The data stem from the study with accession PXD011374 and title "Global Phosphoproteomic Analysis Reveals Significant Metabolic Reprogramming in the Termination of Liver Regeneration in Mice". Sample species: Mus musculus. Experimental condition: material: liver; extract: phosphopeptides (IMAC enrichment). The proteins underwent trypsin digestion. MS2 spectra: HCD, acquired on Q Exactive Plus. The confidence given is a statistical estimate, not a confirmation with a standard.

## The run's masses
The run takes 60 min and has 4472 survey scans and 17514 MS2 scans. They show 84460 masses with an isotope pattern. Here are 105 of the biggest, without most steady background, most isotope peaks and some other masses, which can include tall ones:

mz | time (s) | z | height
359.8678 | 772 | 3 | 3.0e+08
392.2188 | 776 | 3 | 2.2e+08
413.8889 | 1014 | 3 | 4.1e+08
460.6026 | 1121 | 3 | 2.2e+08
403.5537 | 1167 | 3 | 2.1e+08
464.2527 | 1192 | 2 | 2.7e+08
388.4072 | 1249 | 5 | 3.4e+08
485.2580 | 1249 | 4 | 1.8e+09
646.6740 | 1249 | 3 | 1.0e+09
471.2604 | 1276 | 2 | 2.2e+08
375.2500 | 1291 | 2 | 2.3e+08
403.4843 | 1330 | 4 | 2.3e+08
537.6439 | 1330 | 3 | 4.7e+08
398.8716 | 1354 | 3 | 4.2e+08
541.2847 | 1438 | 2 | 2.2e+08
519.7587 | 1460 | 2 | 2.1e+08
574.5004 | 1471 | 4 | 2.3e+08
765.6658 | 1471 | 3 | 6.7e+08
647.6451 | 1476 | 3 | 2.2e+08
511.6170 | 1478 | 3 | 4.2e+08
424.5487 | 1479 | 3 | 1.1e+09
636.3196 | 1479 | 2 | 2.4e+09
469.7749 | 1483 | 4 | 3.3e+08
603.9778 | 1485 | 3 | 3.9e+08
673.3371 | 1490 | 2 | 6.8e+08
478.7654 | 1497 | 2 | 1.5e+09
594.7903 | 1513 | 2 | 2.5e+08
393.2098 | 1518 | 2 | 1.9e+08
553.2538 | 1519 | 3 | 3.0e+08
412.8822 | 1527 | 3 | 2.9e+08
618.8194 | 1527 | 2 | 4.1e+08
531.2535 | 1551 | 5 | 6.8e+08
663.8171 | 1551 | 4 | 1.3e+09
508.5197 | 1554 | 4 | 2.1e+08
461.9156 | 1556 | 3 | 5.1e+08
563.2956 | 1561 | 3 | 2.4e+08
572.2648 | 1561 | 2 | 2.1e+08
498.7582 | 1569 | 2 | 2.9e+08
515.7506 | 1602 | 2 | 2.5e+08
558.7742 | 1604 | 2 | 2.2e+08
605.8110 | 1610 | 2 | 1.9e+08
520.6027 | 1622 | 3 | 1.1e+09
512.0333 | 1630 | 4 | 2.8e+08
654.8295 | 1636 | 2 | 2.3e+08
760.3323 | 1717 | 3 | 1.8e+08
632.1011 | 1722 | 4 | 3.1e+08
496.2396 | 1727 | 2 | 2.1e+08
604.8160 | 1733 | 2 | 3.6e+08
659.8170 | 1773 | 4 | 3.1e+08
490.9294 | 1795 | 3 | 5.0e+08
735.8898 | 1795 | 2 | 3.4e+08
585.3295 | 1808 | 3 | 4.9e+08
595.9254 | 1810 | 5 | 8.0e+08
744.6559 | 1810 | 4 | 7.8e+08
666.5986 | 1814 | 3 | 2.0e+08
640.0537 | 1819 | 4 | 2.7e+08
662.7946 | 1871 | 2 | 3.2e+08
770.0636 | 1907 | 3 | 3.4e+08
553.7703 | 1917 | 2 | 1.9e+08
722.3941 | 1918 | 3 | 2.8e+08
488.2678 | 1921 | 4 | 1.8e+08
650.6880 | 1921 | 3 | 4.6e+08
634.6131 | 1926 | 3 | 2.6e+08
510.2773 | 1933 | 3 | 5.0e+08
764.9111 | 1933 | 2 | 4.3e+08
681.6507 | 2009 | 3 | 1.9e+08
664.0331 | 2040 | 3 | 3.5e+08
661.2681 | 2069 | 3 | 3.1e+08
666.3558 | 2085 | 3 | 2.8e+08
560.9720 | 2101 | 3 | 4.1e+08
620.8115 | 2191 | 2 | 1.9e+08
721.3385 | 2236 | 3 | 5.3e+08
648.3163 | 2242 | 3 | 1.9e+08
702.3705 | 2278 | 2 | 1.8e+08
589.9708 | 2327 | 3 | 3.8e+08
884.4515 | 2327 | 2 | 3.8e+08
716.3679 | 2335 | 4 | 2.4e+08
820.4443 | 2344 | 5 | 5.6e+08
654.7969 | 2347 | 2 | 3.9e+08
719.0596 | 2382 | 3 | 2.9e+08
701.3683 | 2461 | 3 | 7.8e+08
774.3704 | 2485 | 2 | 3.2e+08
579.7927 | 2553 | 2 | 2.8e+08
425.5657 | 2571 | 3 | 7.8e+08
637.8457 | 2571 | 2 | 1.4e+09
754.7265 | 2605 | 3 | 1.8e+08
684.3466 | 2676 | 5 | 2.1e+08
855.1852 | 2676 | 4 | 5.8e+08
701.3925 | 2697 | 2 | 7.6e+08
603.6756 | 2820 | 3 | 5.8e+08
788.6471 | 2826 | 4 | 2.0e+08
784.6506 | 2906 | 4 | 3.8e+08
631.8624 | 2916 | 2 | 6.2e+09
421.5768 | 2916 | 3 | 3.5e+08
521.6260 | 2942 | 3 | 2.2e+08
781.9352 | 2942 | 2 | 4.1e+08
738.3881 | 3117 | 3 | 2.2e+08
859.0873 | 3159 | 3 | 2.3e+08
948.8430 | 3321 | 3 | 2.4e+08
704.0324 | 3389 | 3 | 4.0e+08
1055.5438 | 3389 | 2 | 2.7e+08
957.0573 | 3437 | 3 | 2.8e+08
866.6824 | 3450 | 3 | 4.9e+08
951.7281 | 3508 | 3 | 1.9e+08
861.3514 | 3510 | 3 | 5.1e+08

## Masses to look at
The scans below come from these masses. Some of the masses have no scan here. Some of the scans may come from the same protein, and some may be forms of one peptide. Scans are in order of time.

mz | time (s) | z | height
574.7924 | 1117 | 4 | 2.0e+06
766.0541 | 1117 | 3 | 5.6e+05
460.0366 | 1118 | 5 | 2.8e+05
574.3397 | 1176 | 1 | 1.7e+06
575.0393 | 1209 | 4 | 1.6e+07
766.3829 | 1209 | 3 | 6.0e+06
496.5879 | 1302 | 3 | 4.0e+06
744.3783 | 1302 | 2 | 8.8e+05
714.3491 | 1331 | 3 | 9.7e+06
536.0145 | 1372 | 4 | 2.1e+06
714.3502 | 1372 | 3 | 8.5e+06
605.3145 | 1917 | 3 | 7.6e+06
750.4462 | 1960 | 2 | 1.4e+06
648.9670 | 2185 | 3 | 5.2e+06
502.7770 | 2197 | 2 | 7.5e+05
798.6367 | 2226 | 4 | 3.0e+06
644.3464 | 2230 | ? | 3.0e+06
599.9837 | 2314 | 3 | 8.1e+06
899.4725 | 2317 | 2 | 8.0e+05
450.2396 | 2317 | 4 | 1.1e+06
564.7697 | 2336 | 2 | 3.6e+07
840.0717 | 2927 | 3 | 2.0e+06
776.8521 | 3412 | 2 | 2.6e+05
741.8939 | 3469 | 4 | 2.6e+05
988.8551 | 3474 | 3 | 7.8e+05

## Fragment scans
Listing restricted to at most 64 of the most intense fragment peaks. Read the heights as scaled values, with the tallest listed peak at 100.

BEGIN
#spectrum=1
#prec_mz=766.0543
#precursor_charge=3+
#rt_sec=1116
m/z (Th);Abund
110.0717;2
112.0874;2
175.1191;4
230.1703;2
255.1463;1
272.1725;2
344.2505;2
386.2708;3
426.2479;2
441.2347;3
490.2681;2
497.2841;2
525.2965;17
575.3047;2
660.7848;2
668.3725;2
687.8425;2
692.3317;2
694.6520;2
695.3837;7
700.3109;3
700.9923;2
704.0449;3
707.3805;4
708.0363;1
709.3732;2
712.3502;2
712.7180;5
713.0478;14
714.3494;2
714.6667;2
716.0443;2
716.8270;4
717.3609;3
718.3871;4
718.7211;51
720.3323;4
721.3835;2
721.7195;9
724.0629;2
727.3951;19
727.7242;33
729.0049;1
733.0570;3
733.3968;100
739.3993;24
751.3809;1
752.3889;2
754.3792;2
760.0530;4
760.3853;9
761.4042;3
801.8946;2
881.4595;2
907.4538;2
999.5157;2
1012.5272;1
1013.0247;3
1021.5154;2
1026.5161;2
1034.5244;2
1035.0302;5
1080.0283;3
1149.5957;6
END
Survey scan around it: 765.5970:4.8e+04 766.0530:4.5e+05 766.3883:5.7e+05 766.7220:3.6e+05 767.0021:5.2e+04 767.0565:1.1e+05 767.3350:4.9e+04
Proposed peptide: [TMT6plex]-RSNGPTHTS[Phospho]PTRPTPQPR
Confidence: fairly high, 85%
Protein: Palmdelphin (Palmd, Q9JHU2)
Assignments:
immonium H: 110.0717
immonium R-NH3: 112.0874
y1+: 175.1191
cleaved tag: 230.1703
y2-NH3+: 255.1463
y2+: 272.1725
b1+: 386.2708
y7++: 426.2479
b7++: 490.2681
y4+: 497.2841
y9++: 525.2965
b9-H3PO4++: 575.3047
y6+: 695.3837
parent-H3PO4+++: 733.3968
parent-H2O+++: 760.0530
parent-NH3+++: 760.3853
b17-H3PO4++: 1012.5272
b17-H3PO4++ isotope: 1013.0247
b9-H3PO4+: 1149.5957

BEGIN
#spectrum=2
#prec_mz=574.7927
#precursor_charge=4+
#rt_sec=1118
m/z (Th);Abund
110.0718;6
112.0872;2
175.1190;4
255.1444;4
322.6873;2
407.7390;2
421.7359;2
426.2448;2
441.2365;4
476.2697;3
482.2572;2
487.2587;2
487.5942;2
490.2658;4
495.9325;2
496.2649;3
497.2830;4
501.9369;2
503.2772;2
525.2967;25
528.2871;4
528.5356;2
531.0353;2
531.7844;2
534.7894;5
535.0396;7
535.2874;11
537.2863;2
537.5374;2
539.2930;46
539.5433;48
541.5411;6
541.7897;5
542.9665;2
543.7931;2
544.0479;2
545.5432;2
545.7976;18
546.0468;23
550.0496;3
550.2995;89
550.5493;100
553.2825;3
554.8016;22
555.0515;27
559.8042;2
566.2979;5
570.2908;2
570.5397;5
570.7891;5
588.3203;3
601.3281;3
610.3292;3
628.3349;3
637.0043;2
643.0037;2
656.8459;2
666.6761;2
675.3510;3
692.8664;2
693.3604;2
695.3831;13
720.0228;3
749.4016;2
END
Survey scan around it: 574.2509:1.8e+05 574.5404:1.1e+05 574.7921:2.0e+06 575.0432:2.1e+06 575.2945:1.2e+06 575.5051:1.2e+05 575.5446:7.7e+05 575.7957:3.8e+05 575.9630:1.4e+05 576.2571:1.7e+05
Same neutral mass as scan 1, in a different charge state and at about the same time. The peaks in common include that scan's b7++, y1+, y4+, y6+, y7++ and y9++.
Proposed peptide: [TMT6plex]-RSNGPTHTS[Phospho]PTRPTPQPR
Confidence: fairly high, 90%
Competing matches: [TMT6plex]-RSNGPTHT[Phospho]SPTRPTPQPR - very low, 10%
The doubt is over which residue is modified.
Protein: Palmdelphin (Palmd, Q9JHU2)
Assignments for the leading candidate:
immonium H: 110.0718
immonium R-NH3: 112.0872
y1+: 175.1190
y2-NH3+: 255.1444
b4++: 322.6873
b6++: 421.7359
y7++: 426.2448
b7++: 490.2658
y4+: 497.2830
y9++: 525.2967
b8-H2O++: 531.7844
parent-H3PO4++++: 550.2995
parent-H3PO4++++ isotope: 550.5493
y10-H3PO4++: 559.8042
parent-H2O++++: 570.2908
parent-NH3++++: 570.5397
parent-NH3++++ isotope: 570.7891
y11-H3PO4++: 610.3292
y6+: 695.3831

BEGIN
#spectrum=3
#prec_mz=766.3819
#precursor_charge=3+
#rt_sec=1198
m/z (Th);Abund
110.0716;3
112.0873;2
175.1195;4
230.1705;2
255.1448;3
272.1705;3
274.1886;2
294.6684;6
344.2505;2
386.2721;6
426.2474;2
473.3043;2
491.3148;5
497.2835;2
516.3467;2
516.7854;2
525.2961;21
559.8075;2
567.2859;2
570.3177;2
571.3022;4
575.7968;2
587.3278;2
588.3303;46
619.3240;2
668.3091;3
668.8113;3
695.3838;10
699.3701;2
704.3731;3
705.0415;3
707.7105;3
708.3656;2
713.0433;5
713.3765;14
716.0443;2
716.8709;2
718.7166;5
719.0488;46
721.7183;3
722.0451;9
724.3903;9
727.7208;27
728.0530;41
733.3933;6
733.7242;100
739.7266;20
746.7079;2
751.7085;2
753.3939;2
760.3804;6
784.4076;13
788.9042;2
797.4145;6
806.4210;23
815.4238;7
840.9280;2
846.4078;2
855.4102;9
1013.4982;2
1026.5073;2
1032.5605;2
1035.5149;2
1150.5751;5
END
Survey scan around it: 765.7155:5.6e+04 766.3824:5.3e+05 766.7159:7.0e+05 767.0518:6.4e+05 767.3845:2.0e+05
Proposed peptide: [TMT6plex]-RSNGPTHTS[Phospho]PTRPTPQPR with an M+1 precursor
Confidence: low, 60%
Competing matches: [TMT6plex]-RS[Phospho]N[Deamidated]GPTHTSPTRPTPQPR - very low, 25%
Protein: Palmdelphin (Palmd, Q9JHU2)
Assignments for the leading candidate:
immonium H: 110.0716
immonium R-NH3: 112.0873
y1+: 175.1195
cleaved tag: 230.1705
y2-NH3+: 255.1448
y2+: 272.1705
b1+: 386.2721
y7++: 426.2474
b2+: 473.3043
y4+: 497.2835
y9-NH3++: 516.7854
y9++: 525.2961
y10-H3PO4++: 559.8075
b3-NH3+: 570.3177
y6+: 695.3838
b5-NH3+: 724.3903
parent-H3PO4+++: 733.3933
parent-H3PO4+++ isotope: 733.7242
parent-NH3+++: 760.3804
y15-H3PO4++: 806.4210
y15-H2O++: 846.4078
y15++: 855.4102
y9-NH3+: 1032.5605

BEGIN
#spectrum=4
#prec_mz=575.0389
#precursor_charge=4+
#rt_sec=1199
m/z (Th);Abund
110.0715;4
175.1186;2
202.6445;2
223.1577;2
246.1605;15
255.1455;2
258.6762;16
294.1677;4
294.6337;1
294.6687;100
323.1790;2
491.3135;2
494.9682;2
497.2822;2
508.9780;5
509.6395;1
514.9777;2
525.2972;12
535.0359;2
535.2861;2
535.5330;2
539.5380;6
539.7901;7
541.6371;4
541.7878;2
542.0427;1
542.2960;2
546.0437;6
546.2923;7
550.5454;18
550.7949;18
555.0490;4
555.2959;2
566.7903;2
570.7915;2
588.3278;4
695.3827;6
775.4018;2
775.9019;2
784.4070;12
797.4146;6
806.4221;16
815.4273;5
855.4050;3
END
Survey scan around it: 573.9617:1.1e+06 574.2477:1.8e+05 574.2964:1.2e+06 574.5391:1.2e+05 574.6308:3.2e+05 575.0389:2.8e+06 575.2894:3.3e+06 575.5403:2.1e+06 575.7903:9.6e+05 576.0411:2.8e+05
Relative to scan 2, this peptide measures about 0.98 Da heavier. Shared peaks include that scan's y1+, y4+, y6+ and y9++. Moved by the same mass, divided by the ion's charge: that scan's b4++ to 323.1790.
Proposed peptide: [TMT6plex]-RSN[Deamidated]GPT[Phospho]HTSPTRPTPQPR
Confidence: medium, 65%
Protein: Palmdelphin (Palmd, Q9JHU2), if the peptide is right
Assignments:
immonium H: 110.0715
y1+: 175.1186
y2-NH3+: 255.1455
b3++: 294.6687
b4++: 323.1790
y4+: 497.2822
y9++: 525.2972
parent-H3PO4++++: 550.5454
parent-H3PO4++++ isotope: 550.7949
b3+: 588.3278
y6+: 695.3827
y15-H3PO4++: 806.4221
y15++: 855.4050

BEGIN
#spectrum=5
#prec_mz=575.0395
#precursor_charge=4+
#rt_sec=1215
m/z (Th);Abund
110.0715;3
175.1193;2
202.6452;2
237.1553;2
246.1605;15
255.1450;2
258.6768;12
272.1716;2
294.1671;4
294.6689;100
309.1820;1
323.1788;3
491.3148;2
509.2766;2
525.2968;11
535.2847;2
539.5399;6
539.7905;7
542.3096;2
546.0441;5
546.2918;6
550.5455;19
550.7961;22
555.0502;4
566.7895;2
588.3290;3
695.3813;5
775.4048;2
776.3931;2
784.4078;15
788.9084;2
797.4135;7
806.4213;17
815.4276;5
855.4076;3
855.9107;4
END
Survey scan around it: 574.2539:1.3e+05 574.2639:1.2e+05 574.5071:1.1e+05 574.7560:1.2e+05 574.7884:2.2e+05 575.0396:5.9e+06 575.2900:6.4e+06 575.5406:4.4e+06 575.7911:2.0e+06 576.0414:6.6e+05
Compared with scan 2, the neutral mass is about 0.99 Da heavier. Shared peaks include scan 2's y1+, y6+ and y9++. Shifted by that mass, divided by the ion's charge: scan 2's b4++ to 323.1788.
Proposed peptide: [TMT6plex]-RSN[Deamidated]GPT[Phospho]HTSPTRPTPQPR
Confidence: medium, 80%
Protein: Palmdelphin (Palmd, Q9JHU2), if the peptide is right
Assignments:
immonium H: 110.0715
y1+: 175.1193
b2++: 237.1553
y2-NH3+: 255.1450
y2+: 272.1716
b3++: 294.6689
b4++: 323.1788
y9++: 525.2968
parent-H3PO4++++: 550.5455
parent-H3PO4++++ isotope: 550.7961
b3+: 588.3290
y6+: 695.3813
y15-H3PO4++: 806.4213
y15++: 855.4076
y15++ isotope: 855.9107

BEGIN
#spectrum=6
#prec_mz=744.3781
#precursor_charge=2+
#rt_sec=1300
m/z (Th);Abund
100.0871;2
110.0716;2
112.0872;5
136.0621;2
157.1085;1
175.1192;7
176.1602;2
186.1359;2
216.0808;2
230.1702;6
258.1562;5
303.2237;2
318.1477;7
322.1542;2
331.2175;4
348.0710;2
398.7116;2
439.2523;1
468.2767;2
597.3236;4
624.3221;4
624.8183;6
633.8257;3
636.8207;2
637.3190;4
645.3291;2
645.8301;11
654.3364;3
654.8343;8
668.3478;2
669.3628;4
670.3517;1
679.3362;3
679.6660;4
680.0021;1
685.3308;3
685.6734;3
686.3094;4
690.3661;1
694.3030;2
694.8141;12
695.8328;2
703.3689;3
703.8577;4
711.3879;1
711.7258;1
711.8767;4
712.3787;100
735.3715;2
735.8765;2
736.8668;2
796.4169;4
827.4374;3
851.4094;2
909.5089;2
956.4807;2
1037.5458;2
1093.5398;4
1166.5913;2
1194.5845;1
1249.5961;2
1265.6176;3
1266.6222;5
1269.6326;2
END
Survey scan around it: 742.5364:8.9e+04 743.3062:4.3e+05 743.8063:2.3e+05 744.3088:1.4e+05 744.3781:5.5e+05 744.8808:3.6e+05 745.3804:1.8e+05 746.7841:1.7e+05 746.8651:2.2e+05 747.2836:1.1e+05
Proposed peptide: [TMT6plex]-THEAQIQEM[Oxidation]R
Confidence: fairly high, 90%
Protein: Myosin-9 (Myh9, Q8VDD5)
Assignments:
immonium H: 110.0716
immonium R-NH3: 112.0872
y1-H2O+: 157.1085
y1+: 175.1192
cleaved tag: 230.1702
y2-CH4SO+: 258.1562
a1+: 303.2237
y2+: 322.1542
b1+: 331.2175
b5++: 398.7116
b2+: 468.2767
b3+: 597.3236
b4+: 668.3478
parent-CH4SO++: 712.3787
parent-H2O++: 735.3715
parent-H2O++ isotope: 735.8765
b5+: 796.4169
y7-CH4SO+: 827.4374
b6+: 909.5089
y8-CH4SO+: 956.4807
b7+: 1037.5458
y9-CH4SO+: 1093.5398
b8+: 1166.5913

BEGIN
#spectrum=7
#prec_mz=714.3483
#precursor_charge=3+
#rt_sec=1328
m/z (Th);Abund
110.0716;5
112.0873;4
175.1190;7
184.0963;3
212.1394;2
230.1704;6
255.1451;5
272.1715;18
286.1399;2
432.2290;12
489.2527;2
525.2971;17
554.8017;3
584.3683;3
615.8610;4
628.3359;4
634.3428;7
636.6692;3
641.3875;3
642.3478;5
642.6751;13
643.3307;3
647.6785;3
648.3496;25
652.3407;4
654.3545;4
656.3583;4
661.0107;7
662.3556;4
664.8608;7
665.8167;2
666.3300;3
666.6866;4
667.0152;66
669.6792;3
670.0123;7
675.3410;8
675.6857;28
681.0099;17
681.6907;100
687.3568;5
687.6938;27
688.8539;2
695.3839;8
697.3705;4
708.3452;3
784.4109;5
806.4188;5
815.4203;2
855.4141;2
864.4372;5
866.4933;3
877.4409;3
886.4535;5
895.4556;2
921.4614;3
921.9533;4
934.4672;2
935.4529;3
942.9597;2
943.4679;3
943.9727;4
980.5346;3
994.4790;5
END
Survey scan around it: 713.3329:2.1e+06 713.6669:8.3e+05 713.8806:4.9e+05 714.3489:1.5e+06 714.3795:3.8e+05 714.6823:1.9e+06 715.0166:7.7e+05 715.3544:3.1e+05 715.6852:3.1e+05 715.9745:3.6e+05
Against scan 1, this peptide measures about 155.12 Da lighter. Shared peaks include that scan's y1+, y2+, y6+ and y9++.
Proposed peptide: [TMT6plex]-S[Phospho]N[Deamidated]GPTHTSPTRPTPQPR
Confidence: low, 50%
Protein: Palmdelphin (Palmd, Q9JHU2), if the peptide is right
Assignments:
immonium H: 110.0716
immonium R-NH3: 112.0873
y1+: 175.1190
cleaved tag: 230.1704
y2-NH3+: 255.1451
y2+: 272.1715
internal TSP: 286.1399
y9++: 525.2971
parent-H3PO4+++: 681.6907
y6+: 695.3839
parent-H2O+++: 708.3452
y15-H2O++: 806.4188
y15++: 815.4203
b15-H3PO4++: 886.4535
b8-H3PO4+: 994.4790

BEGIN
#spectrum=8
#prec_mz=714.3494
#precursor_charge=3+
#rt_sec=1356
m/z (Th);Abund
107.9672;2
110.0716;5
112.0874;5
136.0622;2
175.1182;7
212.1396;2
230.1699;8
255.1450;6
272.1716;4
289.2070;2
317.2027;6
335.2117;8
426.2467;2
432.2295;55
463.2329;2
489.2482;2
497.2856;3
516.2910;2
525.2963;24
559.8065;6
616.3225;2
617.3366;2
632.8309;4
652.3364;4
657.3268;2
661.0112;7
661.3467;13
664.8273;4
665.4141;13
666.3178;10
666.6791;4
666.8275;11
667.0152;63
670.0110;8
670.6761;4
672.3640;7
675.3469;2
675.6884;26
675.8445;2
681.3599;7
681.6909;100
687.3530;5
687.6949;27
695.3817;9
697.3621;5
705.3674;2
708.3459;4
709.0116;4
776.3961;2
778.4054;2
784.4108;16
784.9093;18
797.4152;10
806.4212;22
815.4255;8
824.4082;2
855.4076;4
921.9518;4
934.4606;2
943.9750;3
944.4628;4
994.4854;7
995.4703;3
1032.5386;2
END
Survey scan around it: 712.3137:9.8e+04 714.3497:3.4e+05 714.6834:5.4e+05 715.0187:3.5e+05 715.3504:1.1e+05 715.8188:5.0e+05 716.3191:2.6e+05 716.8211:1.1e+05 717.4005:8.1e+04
Against scan 1, this peptide measures about 155.11 Da lighter. The peaks in common include that scan's y1+, y2+, y4+, y6+, y7++ and y9++.
Proposed peptide: [TMT6plex]-SN[Deamidated]GPT[Phospho]HTSPTRPTPQPR
Confidence: medium, 80%
Protein: Palmdelphin (Palmd, Q9JHU2), if the peptide is right
Assignments:
immonium H: 110.0716
immonium R-NH3: 112.0874
y1+: 175.1182
cleaved tag: 230.1699
y2-NH3+: 255.1450
y2+: 272.1716
a1+: 289.2070
b1+: 317.2027
y7++: 426.2467
b2+: 432.2295
b3+: 489.2482
y4+: 497.2856
y9-H2O++: 516.2910
y9++: 525.2963
y10-H2O++: 559.8065
parent-H3PO4+++: 681.6909
y6+: 695.3817
parent-H2O+++: 708.3459
y15-H3PO4++: 806.4212
y15++: 855.4076
b8-H3PO4+: 994.4854

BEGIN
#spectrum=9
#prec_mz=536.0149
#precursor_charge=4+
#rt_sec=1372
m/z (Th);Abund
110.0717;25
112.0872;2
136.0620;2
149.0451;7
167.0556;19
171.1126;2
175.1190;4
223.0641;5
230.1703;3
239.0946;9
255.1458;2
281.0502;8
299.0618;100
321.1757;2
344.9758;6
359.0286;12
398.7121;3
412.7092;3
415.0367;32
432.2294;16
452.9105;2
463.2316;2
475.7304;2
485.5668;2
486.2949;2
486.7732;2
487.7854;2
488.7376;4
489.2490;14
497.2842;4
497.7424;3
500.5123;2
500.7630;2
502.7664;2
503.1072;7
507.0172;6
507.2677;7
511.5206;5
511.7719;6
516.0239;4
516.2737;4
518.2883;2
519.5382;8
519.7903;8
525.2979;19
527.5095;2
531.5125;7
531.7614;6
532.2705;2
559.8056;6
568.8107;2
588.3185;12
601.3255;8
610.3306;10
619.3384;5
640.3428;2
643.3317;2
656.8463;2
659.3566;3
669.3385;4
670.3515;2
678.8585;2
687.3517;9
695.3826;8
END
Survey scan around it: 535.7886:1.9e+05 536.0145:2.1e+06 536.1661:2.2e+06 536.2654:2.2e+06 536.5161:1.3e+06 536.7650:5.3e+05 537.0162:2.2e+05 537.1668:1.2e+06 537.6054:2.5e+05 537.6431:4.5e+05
Proposed peptide: [TMT6plex]-S[Phospho]N[Deamidated]GPTHTSPTRPTPQPR
Confidence: very low, 30%
Competing matches: [TMT6plex]-SNGPTHTS[Phospho]PTRPTPQPR with an M+1 precursor - very low, 20%
Protein: Palmdelphin (Palmd, Q9JHU2), if the peptide is right
Assignments for the leading candidate:
immonium H: 110.0717
immonium R-NH3: 112.0872
y1+: 175.1190
cleaved tag: 230.1703
y2-NH3+: 255.1458
y4+: 497.2842
b8-H3PO4++: 497.7424
parent-H3PO4++++: 511.5206
parent-H3PO4++++ isotope: 511.7719
y9++: 525.2979
parent-H2O++++: 531.5125
parent-NH3++++: 531.7614
y10-H2O++: 559.8056
y10++: 568.8107
y11-H2O++: 610.3306
y11++: 619.3384
b5-H3PO4+: 669.3385
y12-H2O++: 678.8585
y6+: 695.3826

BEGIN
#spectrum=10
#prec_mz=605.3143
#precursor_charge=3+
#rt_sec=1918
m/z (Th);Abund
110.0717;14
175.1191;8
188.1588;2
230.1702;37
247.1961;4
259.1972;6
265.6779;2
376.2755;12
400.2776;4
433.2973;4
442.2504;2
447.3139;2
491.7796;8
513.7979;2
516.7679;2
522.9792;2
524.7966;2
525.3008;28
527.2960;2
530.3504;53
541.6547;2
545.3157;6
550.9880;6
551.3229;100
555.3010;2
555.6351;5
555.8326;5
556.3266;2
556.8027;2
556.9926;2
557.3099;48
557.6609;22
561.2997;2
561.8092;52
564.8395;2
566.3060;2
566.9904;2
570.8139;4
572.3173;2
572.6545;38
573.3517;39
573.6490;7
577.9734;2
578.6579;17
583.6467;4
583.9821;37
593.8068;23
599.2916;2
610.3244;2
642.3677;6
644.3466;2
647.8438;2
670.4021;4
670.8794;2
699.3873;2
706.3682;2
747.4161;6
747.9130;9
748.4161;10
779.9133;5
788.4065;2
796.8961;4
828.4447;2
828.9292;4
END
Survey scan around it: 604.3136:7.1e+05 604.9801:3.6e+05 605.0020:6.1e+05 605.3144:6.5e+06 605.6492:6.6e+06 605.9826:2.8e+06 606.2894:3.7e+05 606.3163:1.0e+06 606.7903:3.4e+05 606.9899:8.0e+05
Proposed peptide: [TMT6plex]-M[Oxidation]ELSPSRAS[Phospho]PGK[TMT6plex]
Confidence: medium, 80%
Competing matches: [TMT6plex]-M[Oxidation]ELSPS[Phospho]RASPGK[TMT6plex] - very low, 5%
The doubt is over which residue is modified.
Protein: Palmdelphin (Palmd, Q9JHU2)
Assignments for the leading candidate:
cleaved tag: 230.1702
y3++: 265.6779
y1+: 376.2755
y2+: 433.2973
b2-CH4SO+: 442.2504
y3+: 530.3504
parent-H3PO4+++: 572.6545
parent-CH4SO+++: 583.9821
b9-H3PO4++: 593.8068
b4-CH4SO+: 642.3677
y5-H3PO4+: 670.4021
b4+: 706.3682

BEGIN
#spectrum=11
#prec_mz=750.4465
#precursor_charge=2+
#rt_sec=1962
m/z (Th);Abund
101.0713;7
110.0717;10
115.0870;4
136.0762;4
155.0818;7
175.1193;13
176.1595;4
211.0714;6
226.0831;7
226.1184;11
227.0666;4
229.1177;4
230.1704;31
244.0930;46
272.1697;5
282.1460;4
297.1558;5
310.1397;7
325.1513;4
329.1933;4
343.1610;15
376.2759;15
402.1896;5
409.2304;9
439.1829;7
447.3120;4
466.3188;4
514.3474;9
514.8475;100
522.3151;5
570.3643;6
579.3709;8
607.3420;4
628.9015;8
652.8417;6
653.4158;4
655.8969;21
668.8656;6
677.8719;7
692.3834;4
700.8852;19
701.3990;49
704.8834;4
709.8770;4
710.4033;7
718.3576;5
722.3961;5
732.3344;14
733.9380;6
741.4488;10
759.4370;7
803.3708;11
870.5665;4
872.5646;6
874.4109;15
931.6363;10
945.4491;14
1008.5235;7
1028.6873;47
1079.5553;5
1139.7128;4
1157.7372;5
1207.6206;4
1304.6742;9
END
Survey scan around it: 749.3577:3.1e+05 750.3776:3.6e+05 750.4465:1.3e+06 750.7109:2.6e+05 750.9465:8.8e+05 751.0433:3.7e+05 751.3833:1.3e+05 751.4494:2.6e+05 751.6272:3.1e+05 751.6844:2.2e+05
Proposed peptide: no peptide assigned

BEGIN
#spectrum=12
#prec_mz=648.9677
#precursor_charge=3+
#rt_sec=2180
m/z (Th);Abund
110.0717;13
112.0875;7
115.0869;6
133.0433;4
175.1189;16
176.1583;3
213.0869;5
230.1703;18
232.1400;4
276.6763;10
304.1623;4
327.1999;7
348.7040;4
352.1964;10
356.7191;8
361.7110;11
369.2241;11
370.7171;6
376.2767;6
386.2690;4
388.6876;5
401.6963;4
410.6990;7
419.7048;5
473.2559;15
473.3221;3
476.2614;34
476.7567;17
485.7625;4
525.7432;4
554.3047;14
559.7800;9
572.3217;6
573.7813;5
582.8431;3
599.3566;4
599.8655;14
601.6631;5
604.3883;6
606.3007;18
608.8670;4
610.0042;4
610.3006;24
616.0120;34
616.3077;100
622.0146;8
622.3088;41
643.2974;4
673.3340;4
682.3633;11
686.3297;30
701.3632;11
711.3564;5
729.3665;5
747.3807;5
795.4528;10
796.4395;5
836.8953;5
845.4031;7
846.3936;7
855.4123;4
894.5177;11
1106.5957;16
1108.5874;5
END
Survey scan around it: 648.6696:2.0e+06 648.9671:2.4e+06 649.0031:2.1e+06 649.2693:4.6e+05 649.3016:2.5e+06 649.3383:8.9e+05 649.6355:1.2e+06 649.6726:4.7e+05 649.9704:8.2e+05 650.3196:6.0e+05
Proposed peptide: [TMT6plex]-QDVETC[Carbamidomethyl]RPSS[Phospho]PFGR
Confidence: medium, 80%
Competing matches: [TMT6plex]-QDVETC[Carbamidomethyl]RPS[Phospho]SPFGR - very low, 10%; [TMT6plex]-QDVET[Phospho]C[Carbamidomethyl]RPSSPFGR - very low, 10%
The doubt is over which residue is modified.
Protein: Holliday junction recognition protein (Hjurp, Q6PG16)
Assignments for the leading candidate:
immonium R-NH3: 112.0875
immonium C(cam): 133.0433
y1+: 175.1189
cleaved tag: 230.1703
y2+: 232.1400
b2+: 473.2559
y4+: 476.2614
b7++: 559.7800
b3+: 572.3217
y10-H3PO4++: 573.7813
parent-H3PO4+++: 616.3077
parent-NH3+++: 643.2974
b10-H3PO4++: 686.3297
b4+: 701.3632
y7-H3PO4+: 729.3665
b13-H3PO4++: 836.8953

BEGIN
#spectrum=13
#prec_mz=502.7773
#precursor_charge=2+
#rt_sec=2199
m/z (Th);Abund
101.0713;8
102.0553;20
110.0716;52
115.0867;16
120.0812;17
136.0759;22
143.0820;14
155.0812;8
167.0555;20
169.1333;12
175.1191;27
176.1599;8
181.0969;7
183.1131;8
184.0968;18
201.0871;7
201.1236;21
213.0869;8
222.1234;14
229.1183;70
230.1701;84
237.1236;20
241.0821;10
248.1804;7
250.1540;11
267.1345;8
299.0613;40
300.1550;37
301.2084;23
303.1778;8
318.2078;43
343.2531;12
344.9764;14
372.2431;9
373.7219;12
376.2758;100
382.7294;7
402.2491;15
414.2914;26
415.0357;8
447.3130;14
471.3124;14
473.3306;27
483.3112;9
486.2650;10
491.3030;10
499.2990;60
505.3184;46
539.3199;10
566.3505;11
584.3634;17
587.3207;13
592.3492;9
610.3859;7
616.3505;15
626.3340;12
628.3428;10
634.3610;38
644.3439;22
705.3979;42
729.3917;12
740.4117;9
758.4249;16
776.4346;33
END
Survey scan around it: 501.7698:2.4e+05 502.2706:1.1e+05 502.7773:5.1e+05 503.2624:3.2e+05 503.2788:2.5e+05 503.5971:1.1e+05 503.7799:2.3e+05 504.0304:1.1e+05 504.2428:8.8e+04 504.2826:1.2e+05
Proposed peptide: no peptide assigned

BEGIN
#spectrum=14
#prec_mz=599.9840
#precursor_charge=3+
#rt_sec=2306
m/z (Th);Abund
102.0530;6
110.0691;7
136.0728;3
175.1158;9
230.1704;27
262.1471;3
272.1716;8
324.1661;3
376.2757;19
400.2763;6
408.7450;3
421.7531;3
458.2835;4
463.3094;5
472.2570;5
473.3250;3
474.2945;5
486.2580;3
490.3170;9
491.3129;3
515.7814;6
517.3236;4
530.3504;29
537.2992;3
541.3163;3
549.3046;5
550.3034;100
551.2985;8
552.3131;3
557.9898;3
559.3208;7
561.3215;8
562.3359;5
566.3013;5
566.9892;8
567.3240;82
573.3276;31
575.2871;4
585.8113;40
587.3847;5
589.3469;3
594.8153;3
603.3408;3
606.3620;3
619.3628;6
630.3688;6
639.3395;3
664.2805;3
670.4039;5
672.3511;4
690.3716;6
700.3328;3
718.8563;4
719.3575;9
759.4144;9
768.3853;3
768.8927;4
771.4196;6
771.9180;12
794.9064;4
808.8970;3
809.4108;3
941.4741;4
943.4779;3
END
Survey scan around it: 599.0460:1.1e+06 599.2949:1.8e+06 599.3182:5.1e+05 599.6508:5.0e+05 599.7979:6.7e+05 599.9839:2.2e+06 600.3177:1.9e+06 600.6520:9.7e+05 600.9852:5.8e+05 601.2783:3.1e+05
Proposed peptide: [TMT6plex]-MELSPSRAS[Phospho]PGK[TMT6plex]
Confidence: high, 98%
Protein: Palmdelphin (Palmd, Q9JHU2)
Assignments:
cleaved tag: 230.1704
y1+: 376.2757
b7++: 515.7814
y3+: 530.3504
b8++: 551.2985
parent-H3PO4+++: 567.3240
b9-H3PO4++: 585.8113
b3+: 603.3408
y5-H3PO4+: 670.4039
b4-H2O+: 672.3511
b4+: 690.3716
y5+: 768.3853

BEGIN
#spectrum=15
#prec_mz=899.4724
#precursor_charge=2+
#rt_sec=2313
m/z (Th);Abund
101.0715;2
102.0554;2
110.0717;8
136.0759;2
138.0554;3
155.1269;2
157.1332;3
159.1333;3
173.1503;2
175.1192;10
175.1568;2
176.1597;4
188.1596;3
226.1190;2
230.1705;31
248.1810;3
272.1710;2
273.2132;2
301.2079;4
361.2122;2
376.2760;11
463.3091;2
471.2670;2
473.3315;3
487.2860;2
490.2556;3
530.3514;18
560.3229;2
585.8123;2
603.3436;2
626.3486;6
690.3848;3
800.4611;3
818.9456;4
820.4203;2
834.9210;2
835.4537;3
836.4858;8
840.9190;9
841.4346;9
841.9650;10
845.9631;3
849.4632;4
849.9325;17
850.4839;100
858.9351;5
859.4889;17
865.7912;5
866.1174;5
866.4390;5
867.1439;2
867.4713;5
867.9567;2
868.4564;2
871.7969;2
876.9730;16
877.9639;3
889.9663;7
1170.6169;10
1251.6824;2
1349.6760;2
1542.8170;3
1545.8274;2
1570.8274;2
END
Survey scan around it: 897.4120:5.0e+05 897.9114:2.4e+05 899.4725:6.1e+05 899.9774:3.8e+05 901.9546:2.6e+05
The same neutral mass as scan 14, at another charge and at about the same time. Recurring here: that scan's b3+, y1+ and y3+.
Proposed peptide: [TMT6plex]-MELSPSRAS[Phospho]PGK[TMT6plex]
Confidence: medium, 75%
Competing matches: [TMT6plex]-MELSPS[Phospho]RASPGK[TMT6plex] - very low, 10%; [TMT6plex]-MELS[Phospho]PSRASPGK[TMT6plex] - very low, 5%
The doubt is over which residue is modified.
Protein: Palmdelphin (Palmd, Q9JHU2)
Assignments for the leading candidate:
immonium E: 102.0554
cleaved tag: 230.1705
b1+: 361.2122
y1+: 376.2760
b2+: 490.2556
y3+: 530.3514
b9-H3PO4++: 585.8123
b3+: 603.3436
parent-H3PO4++: 850.4839
b9-H3PO4+: 1170.6169

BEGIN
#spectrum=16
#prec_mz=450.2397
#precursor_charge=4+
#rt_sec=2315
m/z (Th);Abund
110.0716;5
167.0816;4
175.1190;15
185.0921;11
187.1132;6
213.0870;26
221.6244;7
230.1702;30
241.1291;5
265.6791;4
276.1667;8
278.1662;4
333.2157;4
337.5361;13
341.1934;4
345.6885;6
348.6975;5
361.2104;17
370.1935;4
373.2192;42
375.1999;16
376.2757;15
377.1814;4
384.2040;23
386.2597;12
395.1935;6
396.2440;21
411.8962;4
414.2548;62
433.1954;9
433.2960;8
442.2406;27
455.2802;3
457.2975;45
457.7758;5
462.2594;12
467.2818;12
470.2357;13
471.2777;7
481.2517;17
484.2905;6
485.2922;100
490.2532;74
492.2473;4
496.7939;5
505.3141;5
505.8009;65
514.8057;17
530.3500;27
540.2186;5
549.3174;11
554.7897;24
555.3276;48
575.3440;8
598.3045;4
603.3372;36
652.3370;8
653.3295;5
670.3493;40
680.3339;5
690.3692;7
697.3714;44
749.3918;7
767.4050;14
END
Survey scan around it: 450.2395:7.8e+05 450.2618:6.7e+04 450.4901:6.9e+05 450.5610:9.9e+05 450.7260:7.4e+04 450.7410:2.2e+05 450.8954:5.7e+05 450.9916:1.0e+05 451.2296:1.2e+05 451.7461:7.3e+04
The same neutral mass as scan 14, at another charge and at about the same time. Recurring here: scan 14's b3+, b4+, y1+ and y3+.
Proposed peptide: [TMT6plex]-MELSPSRAS[Phospho]PGK[TMT6plex]
Confidence: medium, 75%
Competing matches: [TMT6plex]-MELSPS[Phospho]RASPGK[TMT6plex] - very low, 25%
The doubt is over which residue is modified.
Protein: Palmdelphin (Palmd, Q9JHU2)
Assignments for the leading candidate:
cleaved tag: 230.1702
y3++: 265.6791
a1+: 333.2157
internal PSR: 341.1934
b1+: 361.2104
y8+++: 370.1935
y1+: 376.2757
y2+: 433.2960
a2+: 462.2594
b2+: 490.2532
y8-H3PO4++: 505.8009
y3+: 530.3500
y9-H3PO4++: 549.3174
y8++: 554.7897
a3+: 575.3440
y9++: 598.3045
b3+: 603.3372
b4+: 690.3692

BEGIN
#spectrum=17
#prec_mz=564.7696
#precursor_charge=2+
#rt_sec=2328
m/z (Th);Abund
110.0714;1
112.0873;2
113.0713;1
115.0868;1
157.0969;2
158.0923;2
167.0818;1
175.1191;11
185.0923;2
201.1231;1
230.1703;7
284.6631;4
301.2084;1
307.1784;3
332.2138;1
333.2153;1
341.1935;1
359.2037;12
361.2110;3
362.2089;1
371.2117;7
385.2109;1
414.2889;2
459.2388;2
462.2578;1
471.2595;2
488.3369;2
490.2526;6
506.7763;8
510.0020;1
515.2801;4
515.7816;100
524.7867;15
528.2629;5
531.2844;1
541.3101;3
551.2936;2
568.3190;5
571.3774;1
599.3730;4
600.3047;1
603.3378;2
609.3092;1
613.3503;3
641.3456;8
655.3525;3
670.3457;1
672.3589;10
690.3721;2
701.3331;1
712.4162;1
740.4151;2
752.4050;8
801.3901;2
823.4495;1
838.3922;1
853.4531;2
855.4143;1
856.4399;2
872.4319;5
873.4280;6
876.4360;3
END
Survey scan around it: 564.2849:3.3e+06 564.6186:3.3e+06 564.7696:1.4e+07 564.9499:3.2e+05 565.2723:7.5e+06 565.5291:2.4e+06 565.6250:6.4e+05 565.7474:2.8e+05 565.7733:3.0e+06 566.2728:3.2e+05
Proposed peptide: [TMT6plex]-MELS[Phospho]PSR
Confidence: high, 98%
Protein: Palmdelphin (Palmd, Q9JHU2)
Assignments:
immonium R-NH3: 112.0873
internal PS-CO: 157.0969
y1-NH3+: 158.0923
internal PS-H2O: 167.0818
y1+: 175.1191
internal PS: 185.0923
cleaved tag: 230.1703
a1+: 333.2153
y3-H2O+: 341.1935
y3+: 359.2037
b1+: 361.2110
a2+: 462.2578
b2+: 490.2526
parent-H3PO4++: 515.7816
y5-H3PO4+: 541.3101
b3+: 603.3378
y6-H3PO4+: 670.3457
b4-H3PO4+: 672.3589
b6-H3PO4+: 856.4399

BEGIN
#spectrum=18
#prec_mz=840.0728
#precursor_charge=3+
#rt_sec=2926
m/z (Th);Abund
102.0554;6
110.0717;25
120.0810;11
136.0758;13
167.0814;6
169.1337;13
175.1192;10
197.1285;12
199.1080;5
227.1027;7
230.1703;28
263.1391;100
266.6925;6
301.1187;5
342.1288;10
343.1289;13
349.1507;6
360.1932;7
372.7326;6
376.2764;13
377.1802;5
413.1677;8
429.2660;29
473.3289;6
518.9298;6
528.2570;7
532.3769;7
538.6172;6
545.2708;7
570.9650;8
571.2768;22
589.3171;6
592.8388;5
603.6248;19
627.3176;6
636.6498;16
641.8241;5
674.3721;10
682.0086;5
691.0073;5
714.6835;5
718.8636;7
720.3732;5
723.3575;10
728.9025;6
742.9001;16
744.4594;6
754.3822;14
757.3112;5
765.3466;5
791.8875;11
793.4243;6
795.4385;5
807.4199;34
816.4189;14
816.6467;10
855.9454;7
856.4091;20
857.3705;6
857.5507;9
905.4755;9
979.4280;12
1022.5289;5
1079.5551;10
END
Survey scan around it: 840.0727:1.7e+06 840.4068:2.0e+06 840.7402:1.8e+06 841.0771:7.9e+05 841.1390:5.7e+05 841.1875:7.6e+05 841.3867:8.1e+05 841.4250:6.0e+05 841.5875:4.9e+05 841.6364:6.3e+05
Proposed peptide: [TMT6plex]-NSK[TMT6plex]S[Phospho]PTEYHEPVYANPF
Confidence: fairly high, 85%
Competing matches: [TMT6plex]-NS[Phospho]K[TMT6plex]SPTEYHEPVYANPF - very low, 10%
The doubt is over which residue is modified.
Protein: Palmdelphin (Palmd, Q9JHU2)
Assignments for the leading candidate:
immonium E: 102.0554
immonium H: 110.0717
immonium F: 120.0810
immonium Y: 136.0758
internal PV-CO: 169.1337
internal PV: 197.1285
internal PT: 199.1080
internal EP: 227.1027
cleaved tag: 230.1703
y2+: 263.1391
internal YAN: 349.1507
internal PVY: 360.1932
y3+: 377.1802
b4-H3PO4++: 429.2660
internal PVYAN: 545.2708
b7-H3PO4++: 592.8388
b7++: 641.8241
b8-H3PO4++: 674.3721
b8++: 723.3575
b9-H3PO4++: 742.9001
internal PTEYHE: 757.3112
b9++: 791.8875
parent-H3PO4+++: 807.4199
b11-H3PO4++: 855.9454
b10++: 856.4091
b12-H3PO4++: 905.4755
b14-H3PO4++: 1022.5289
b15-H3PO4++: 1079.5551

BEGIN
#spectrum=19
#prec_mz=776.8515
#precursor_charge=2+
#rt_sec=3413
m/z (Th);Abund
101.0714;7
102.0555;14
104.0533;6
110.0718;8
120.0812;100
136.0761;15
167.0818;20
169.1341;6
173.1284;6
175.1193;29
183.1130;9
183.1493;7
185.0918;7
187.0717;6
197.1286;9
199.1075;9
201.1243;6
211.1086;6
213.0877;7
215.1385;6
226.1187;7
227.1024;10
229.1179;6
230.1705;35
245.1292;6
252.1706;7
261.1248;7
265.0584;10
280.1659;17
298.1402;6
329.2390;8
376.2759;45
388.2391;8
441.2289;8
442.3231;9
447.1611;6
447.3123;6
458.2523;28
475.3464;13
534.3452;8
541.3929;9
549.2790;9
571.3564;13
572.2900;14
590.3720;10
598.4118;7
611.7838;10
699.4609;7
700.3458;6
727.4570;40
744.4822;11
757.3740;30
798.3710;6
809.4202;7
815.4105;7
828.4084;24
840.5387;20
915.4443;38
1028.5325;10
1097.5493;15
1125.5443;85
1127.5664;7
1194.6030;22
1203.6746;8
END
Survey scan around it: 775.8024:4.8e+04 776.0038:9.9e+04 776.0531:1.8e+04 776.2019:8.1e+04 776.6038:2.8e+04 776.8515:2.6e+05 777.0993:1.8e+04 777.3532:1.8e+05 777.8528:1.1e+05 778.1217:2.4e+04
Proposed peptide: [Acetyl]-AFPS[Phospho]LSAGQNPWR
Confidence: high, 99%
Protein: Kynurenine formamidase (Afmid, Q8K4H1)
Assignments:
immonium Q: 101.0714
immonium F: 120.0812
y1+: 175.1193
b2+: 261.1248
y3-NH3+: 441.2289
y3+: 458.2523
y10-H3PO4++: 549.2790
y4+: 572.2900
y5+: 700.3458
y6+: 757.3740
y7+: 828.4084
y8+: 915.4443
y9+: 1028.5325
y10-H3PO4+: 1097.5493
y11-H3PO4+: 1194.6030

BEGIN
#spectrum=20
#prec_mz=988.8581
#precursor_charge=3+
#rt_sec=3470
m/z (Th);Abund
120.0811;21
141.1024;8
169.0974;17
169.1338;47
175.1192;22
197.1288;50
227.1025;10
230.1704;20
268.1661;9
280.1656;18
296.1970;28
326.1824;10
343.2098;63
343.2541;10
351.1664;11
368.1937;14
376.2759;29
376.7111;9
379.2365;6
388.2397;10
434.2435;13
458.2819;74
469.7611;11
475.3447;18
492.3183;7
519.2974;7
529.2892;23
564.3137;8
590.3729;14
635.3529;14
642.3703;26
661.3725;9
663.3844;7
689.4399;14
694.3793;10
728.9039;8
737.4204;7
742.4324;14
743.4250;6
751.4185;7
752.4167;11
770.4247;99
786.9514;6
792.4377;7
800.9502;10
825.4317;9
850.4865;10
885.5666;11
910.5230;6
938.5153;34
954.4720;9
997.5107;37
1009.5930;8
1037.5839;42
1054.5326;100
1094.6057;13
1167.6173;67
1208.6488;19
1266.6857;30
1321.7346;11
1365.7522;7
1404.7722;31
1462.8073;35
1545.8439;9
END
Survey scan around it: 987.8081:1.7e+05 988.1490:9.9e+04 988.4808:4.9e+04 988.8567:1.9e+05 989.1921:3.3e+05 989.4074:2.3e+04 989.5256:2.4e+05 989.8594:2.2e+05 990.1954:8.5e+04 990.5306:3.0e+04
Proposed peptide: [TMT6plex]-LDPSQPAVGNLT[Phospho]PVVLGPEELWPAR
Confidence: high, 99%
Protein: Caspase-9 (Casp9, Q8C3Q9)
Assignments:
internal PA-CO: 141.1024
internal PA: 169.0974
internal PV-CO: 169.1338
y1+: 175.1192
internal PV: 197.1288
internal PE: 227.1025
cleaved tag: 230.1704
internal PAV: 268.1661
internal PVV: 296.1970
y3-NH3+: 326.1824
y3+: 343.2098
b1+: 343.2541
b2+: 458.2819
y4+: 529.2892
b4+: 642.3703
a5+: 742.4324
b5-H2O+: 752.4167
b5+: 770.4247
a7+: 910.5230
b7+: 938.5153
y8+: 997.5107
a8+: 1009.5930
b8+: 1037.5839
y9+: 1054.5326
b9+: 1094.6057
y10+: 1167.6173
b10+: 1208.6488
y11+: 1266.6857
b11+: 1321.7346
y12+: 1365.7522
b12-H3PO4+: 1404.7722
y13+: 1462.8073
y14-H3PO4+: 1545.8439

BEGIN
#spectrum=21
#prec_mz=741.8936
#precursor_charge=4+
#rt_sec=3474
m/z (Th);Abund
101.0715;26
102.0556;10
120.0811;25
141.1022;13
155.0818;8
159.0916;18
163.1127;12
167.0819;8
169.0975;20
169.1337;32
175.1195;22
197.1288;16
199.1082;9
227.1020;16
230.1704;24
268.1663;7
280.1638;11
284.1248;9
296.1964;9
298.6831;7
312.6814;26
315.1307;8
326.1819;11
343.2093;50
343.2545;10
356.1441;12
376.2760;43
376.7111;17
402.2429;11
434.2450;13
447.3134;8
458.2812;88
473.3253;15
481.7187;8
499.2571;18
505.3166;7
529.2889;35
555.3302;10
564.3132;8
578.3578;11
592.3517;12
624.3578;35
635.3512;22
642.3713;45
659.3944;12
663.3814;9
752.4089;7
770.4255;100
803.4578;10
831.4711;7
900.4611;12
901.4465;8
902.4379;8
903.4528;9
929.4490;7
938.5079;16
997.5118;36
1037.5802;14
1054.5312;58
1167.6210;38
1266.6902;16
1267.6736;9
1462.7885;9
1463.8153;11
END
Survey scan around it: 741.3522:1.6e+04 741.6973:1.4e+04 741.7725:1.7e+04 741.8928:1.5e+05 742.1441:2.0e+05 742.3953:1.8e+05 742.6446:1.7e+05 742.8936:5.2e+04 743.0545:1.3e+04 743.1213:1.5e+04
Same neutral mass as scan 20, at another charge and at about the same time. Recurring here: scan 20's y1+, y3+, y4+, y8+, y9+, y10+, y11+ and y13+.
Proposed peptide: [TMT6plex]-LDPSQPAVGNLT[Phospho]PVVLGPEELWPAR
Confidence: high, 98%
Protein: Caspase-9 (Casp9, Q8C3Q9)
Assignments:
immonium Q: 101.0715
immonium E: 102.0556
internal PA-CO: 141.1022
internal GP: 155.0818
immonium W: 159.0916
internal PA: 169.0975
internal PV-CO: 169.1337
y1+: 175.1195
internal PV: 197.1288
internal PE-CO: 199.1082
internal PE: 227.1020
cleaved tag: 230.1704
internal PAV: 268.1663
internal GPE: 284.1248
internal PVV: 296.1964
y3-NH3+: 326.1819
y3+: 343.2093
b1+: 343.2545
internal PEE: 356.1441
b2+: 458.2812
y8++: 499.2571
y4+: 529.2889
b3+: 555.3302
b4-H2O+: 624.3578
b4+: 642.3713
b5-H2O+: 752.4089
b5+: 770.4255
y7+: 900.4611
b7+: 938.5079
y8+: 997.5118
b8+: 1037.5802
y9+: 1054.5312
y10+: 1167.6210
y11+: 1266.6902
y13+: 1462.7885

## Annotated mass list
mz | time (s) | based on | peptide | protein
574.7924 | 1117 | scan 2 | [TMT6plex]-RSNGPTHTS[Phospho]PTRPTPQPR (site uncertain) | Palmd
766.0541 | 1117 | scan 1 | [TMT6plex]-RSNGPTHTS[Phospho]PTRPTPQPR | Palmd
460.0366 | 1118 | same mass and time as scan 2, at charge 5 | [TMT6plex]-RSNGPTHTS[Phospho]PTRPTPQPR (site uncertain) | Palmd
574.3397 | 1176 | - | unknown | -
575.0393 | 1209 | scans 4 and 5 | [TMT6plex]-RSN[Deamidated]GPT[Phospho]HTSPTRPTPQPR (uncertain) | Palmd, if the peptide is right
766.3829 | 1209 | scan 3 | [TMT6plex]-RSNGPTHTS[Phospho]PTRPTPQPR with an M+1 precursor (modification uncertain) | Palmd
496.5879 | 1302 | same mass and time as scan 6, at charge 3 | [TMT6plex]-THEAQIQEM[Oxidation]R | Myh9
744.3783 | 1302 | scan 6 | [TMT6plex]-THEAQIQEM[Oxidation]R | Myh9
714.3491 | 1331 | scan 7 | [TMT6plex]-S[Phospho]N[Deamidated]GPTHTSPTRPTPQPR (uncertain) | Palmd, if the peptide is right
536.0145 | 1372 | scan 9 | [TMT6plex]-S[Phospho]N[Deamidated]GPTHTSPTRPTPQPR (only a guess) | Palmd, if the peptide is right
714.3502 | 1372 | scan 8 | [TMT6plex]-SN[Deamidated]GPT[Phospho]HTSPTRPTPQPR (uncertain) | Palmd, if the peptide is right
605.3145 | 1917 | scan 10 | [TMT6plex]-M[Oxidation]ELSPSRAS[Phospho]PGK[TMT6plex] (site uncertain) | Palmd
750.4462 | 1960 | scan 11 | unknown | -
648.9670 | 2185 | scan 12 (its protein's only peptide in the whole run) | [TMT6plex]-QDVETC[Carbamidomethyl]RPSS[Phospho]PFGR (site uncertain) | Hjurp (rests on one peptide)
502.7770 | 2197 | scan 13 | unknown | -
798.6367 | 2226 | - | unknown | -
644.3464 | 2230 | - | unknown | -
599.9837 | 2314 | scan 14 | [TMT6plex]-MELSPSRAS[Phospho]PGK[TMT6plex] | Palmd
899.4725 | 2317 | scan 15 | [TMT6plex]-MELSPSRAS[Phospho]PGK[TMT6plex] (site uncertain) | Palmd
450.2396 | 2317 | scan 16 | [TMT6plex]-MELSPSRAS[Phospho]PGK[TMT6plex] (site uncertain) | Palmd
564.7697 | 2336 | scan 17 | [TMT6plex]-MELS[Phospho]PSR | Palmd
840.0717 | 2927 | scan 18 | [TMT6plex]-NSK[TMT6plex]S[Phospho]PTEYHEPVYANPF (site uncertain) | Palmd
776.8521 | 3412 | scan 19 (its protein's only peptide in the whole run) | [Acetyl]-AFPS[Phospho]LSAGQNPWR | Afmid (rests on one peptide)
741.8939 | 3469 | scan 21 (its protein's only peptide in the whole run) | [TMT6plex]-LDPSQPAVGNLT[Phospho]PVVLGPEELWPAR | Casp9 (rests on one peptide)
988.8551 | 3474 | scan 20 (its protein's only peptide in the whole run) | [TMT6plex]-LDPSQPAVGNLT[Phospho]PVVLGPEELWPAR | Casp9 (rests on one peptide)

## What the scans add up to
- Scans 1, 2, 3, 10, 14, 15, 16, 17 and 18: 4 peptides of Palmdelphin (Palmd, Q9JHU2). These scans cover residues 249-265, 313-330 and 367-378 of its 551 residues. Scans 4, 5, 7, 8 and 9 may belong here too.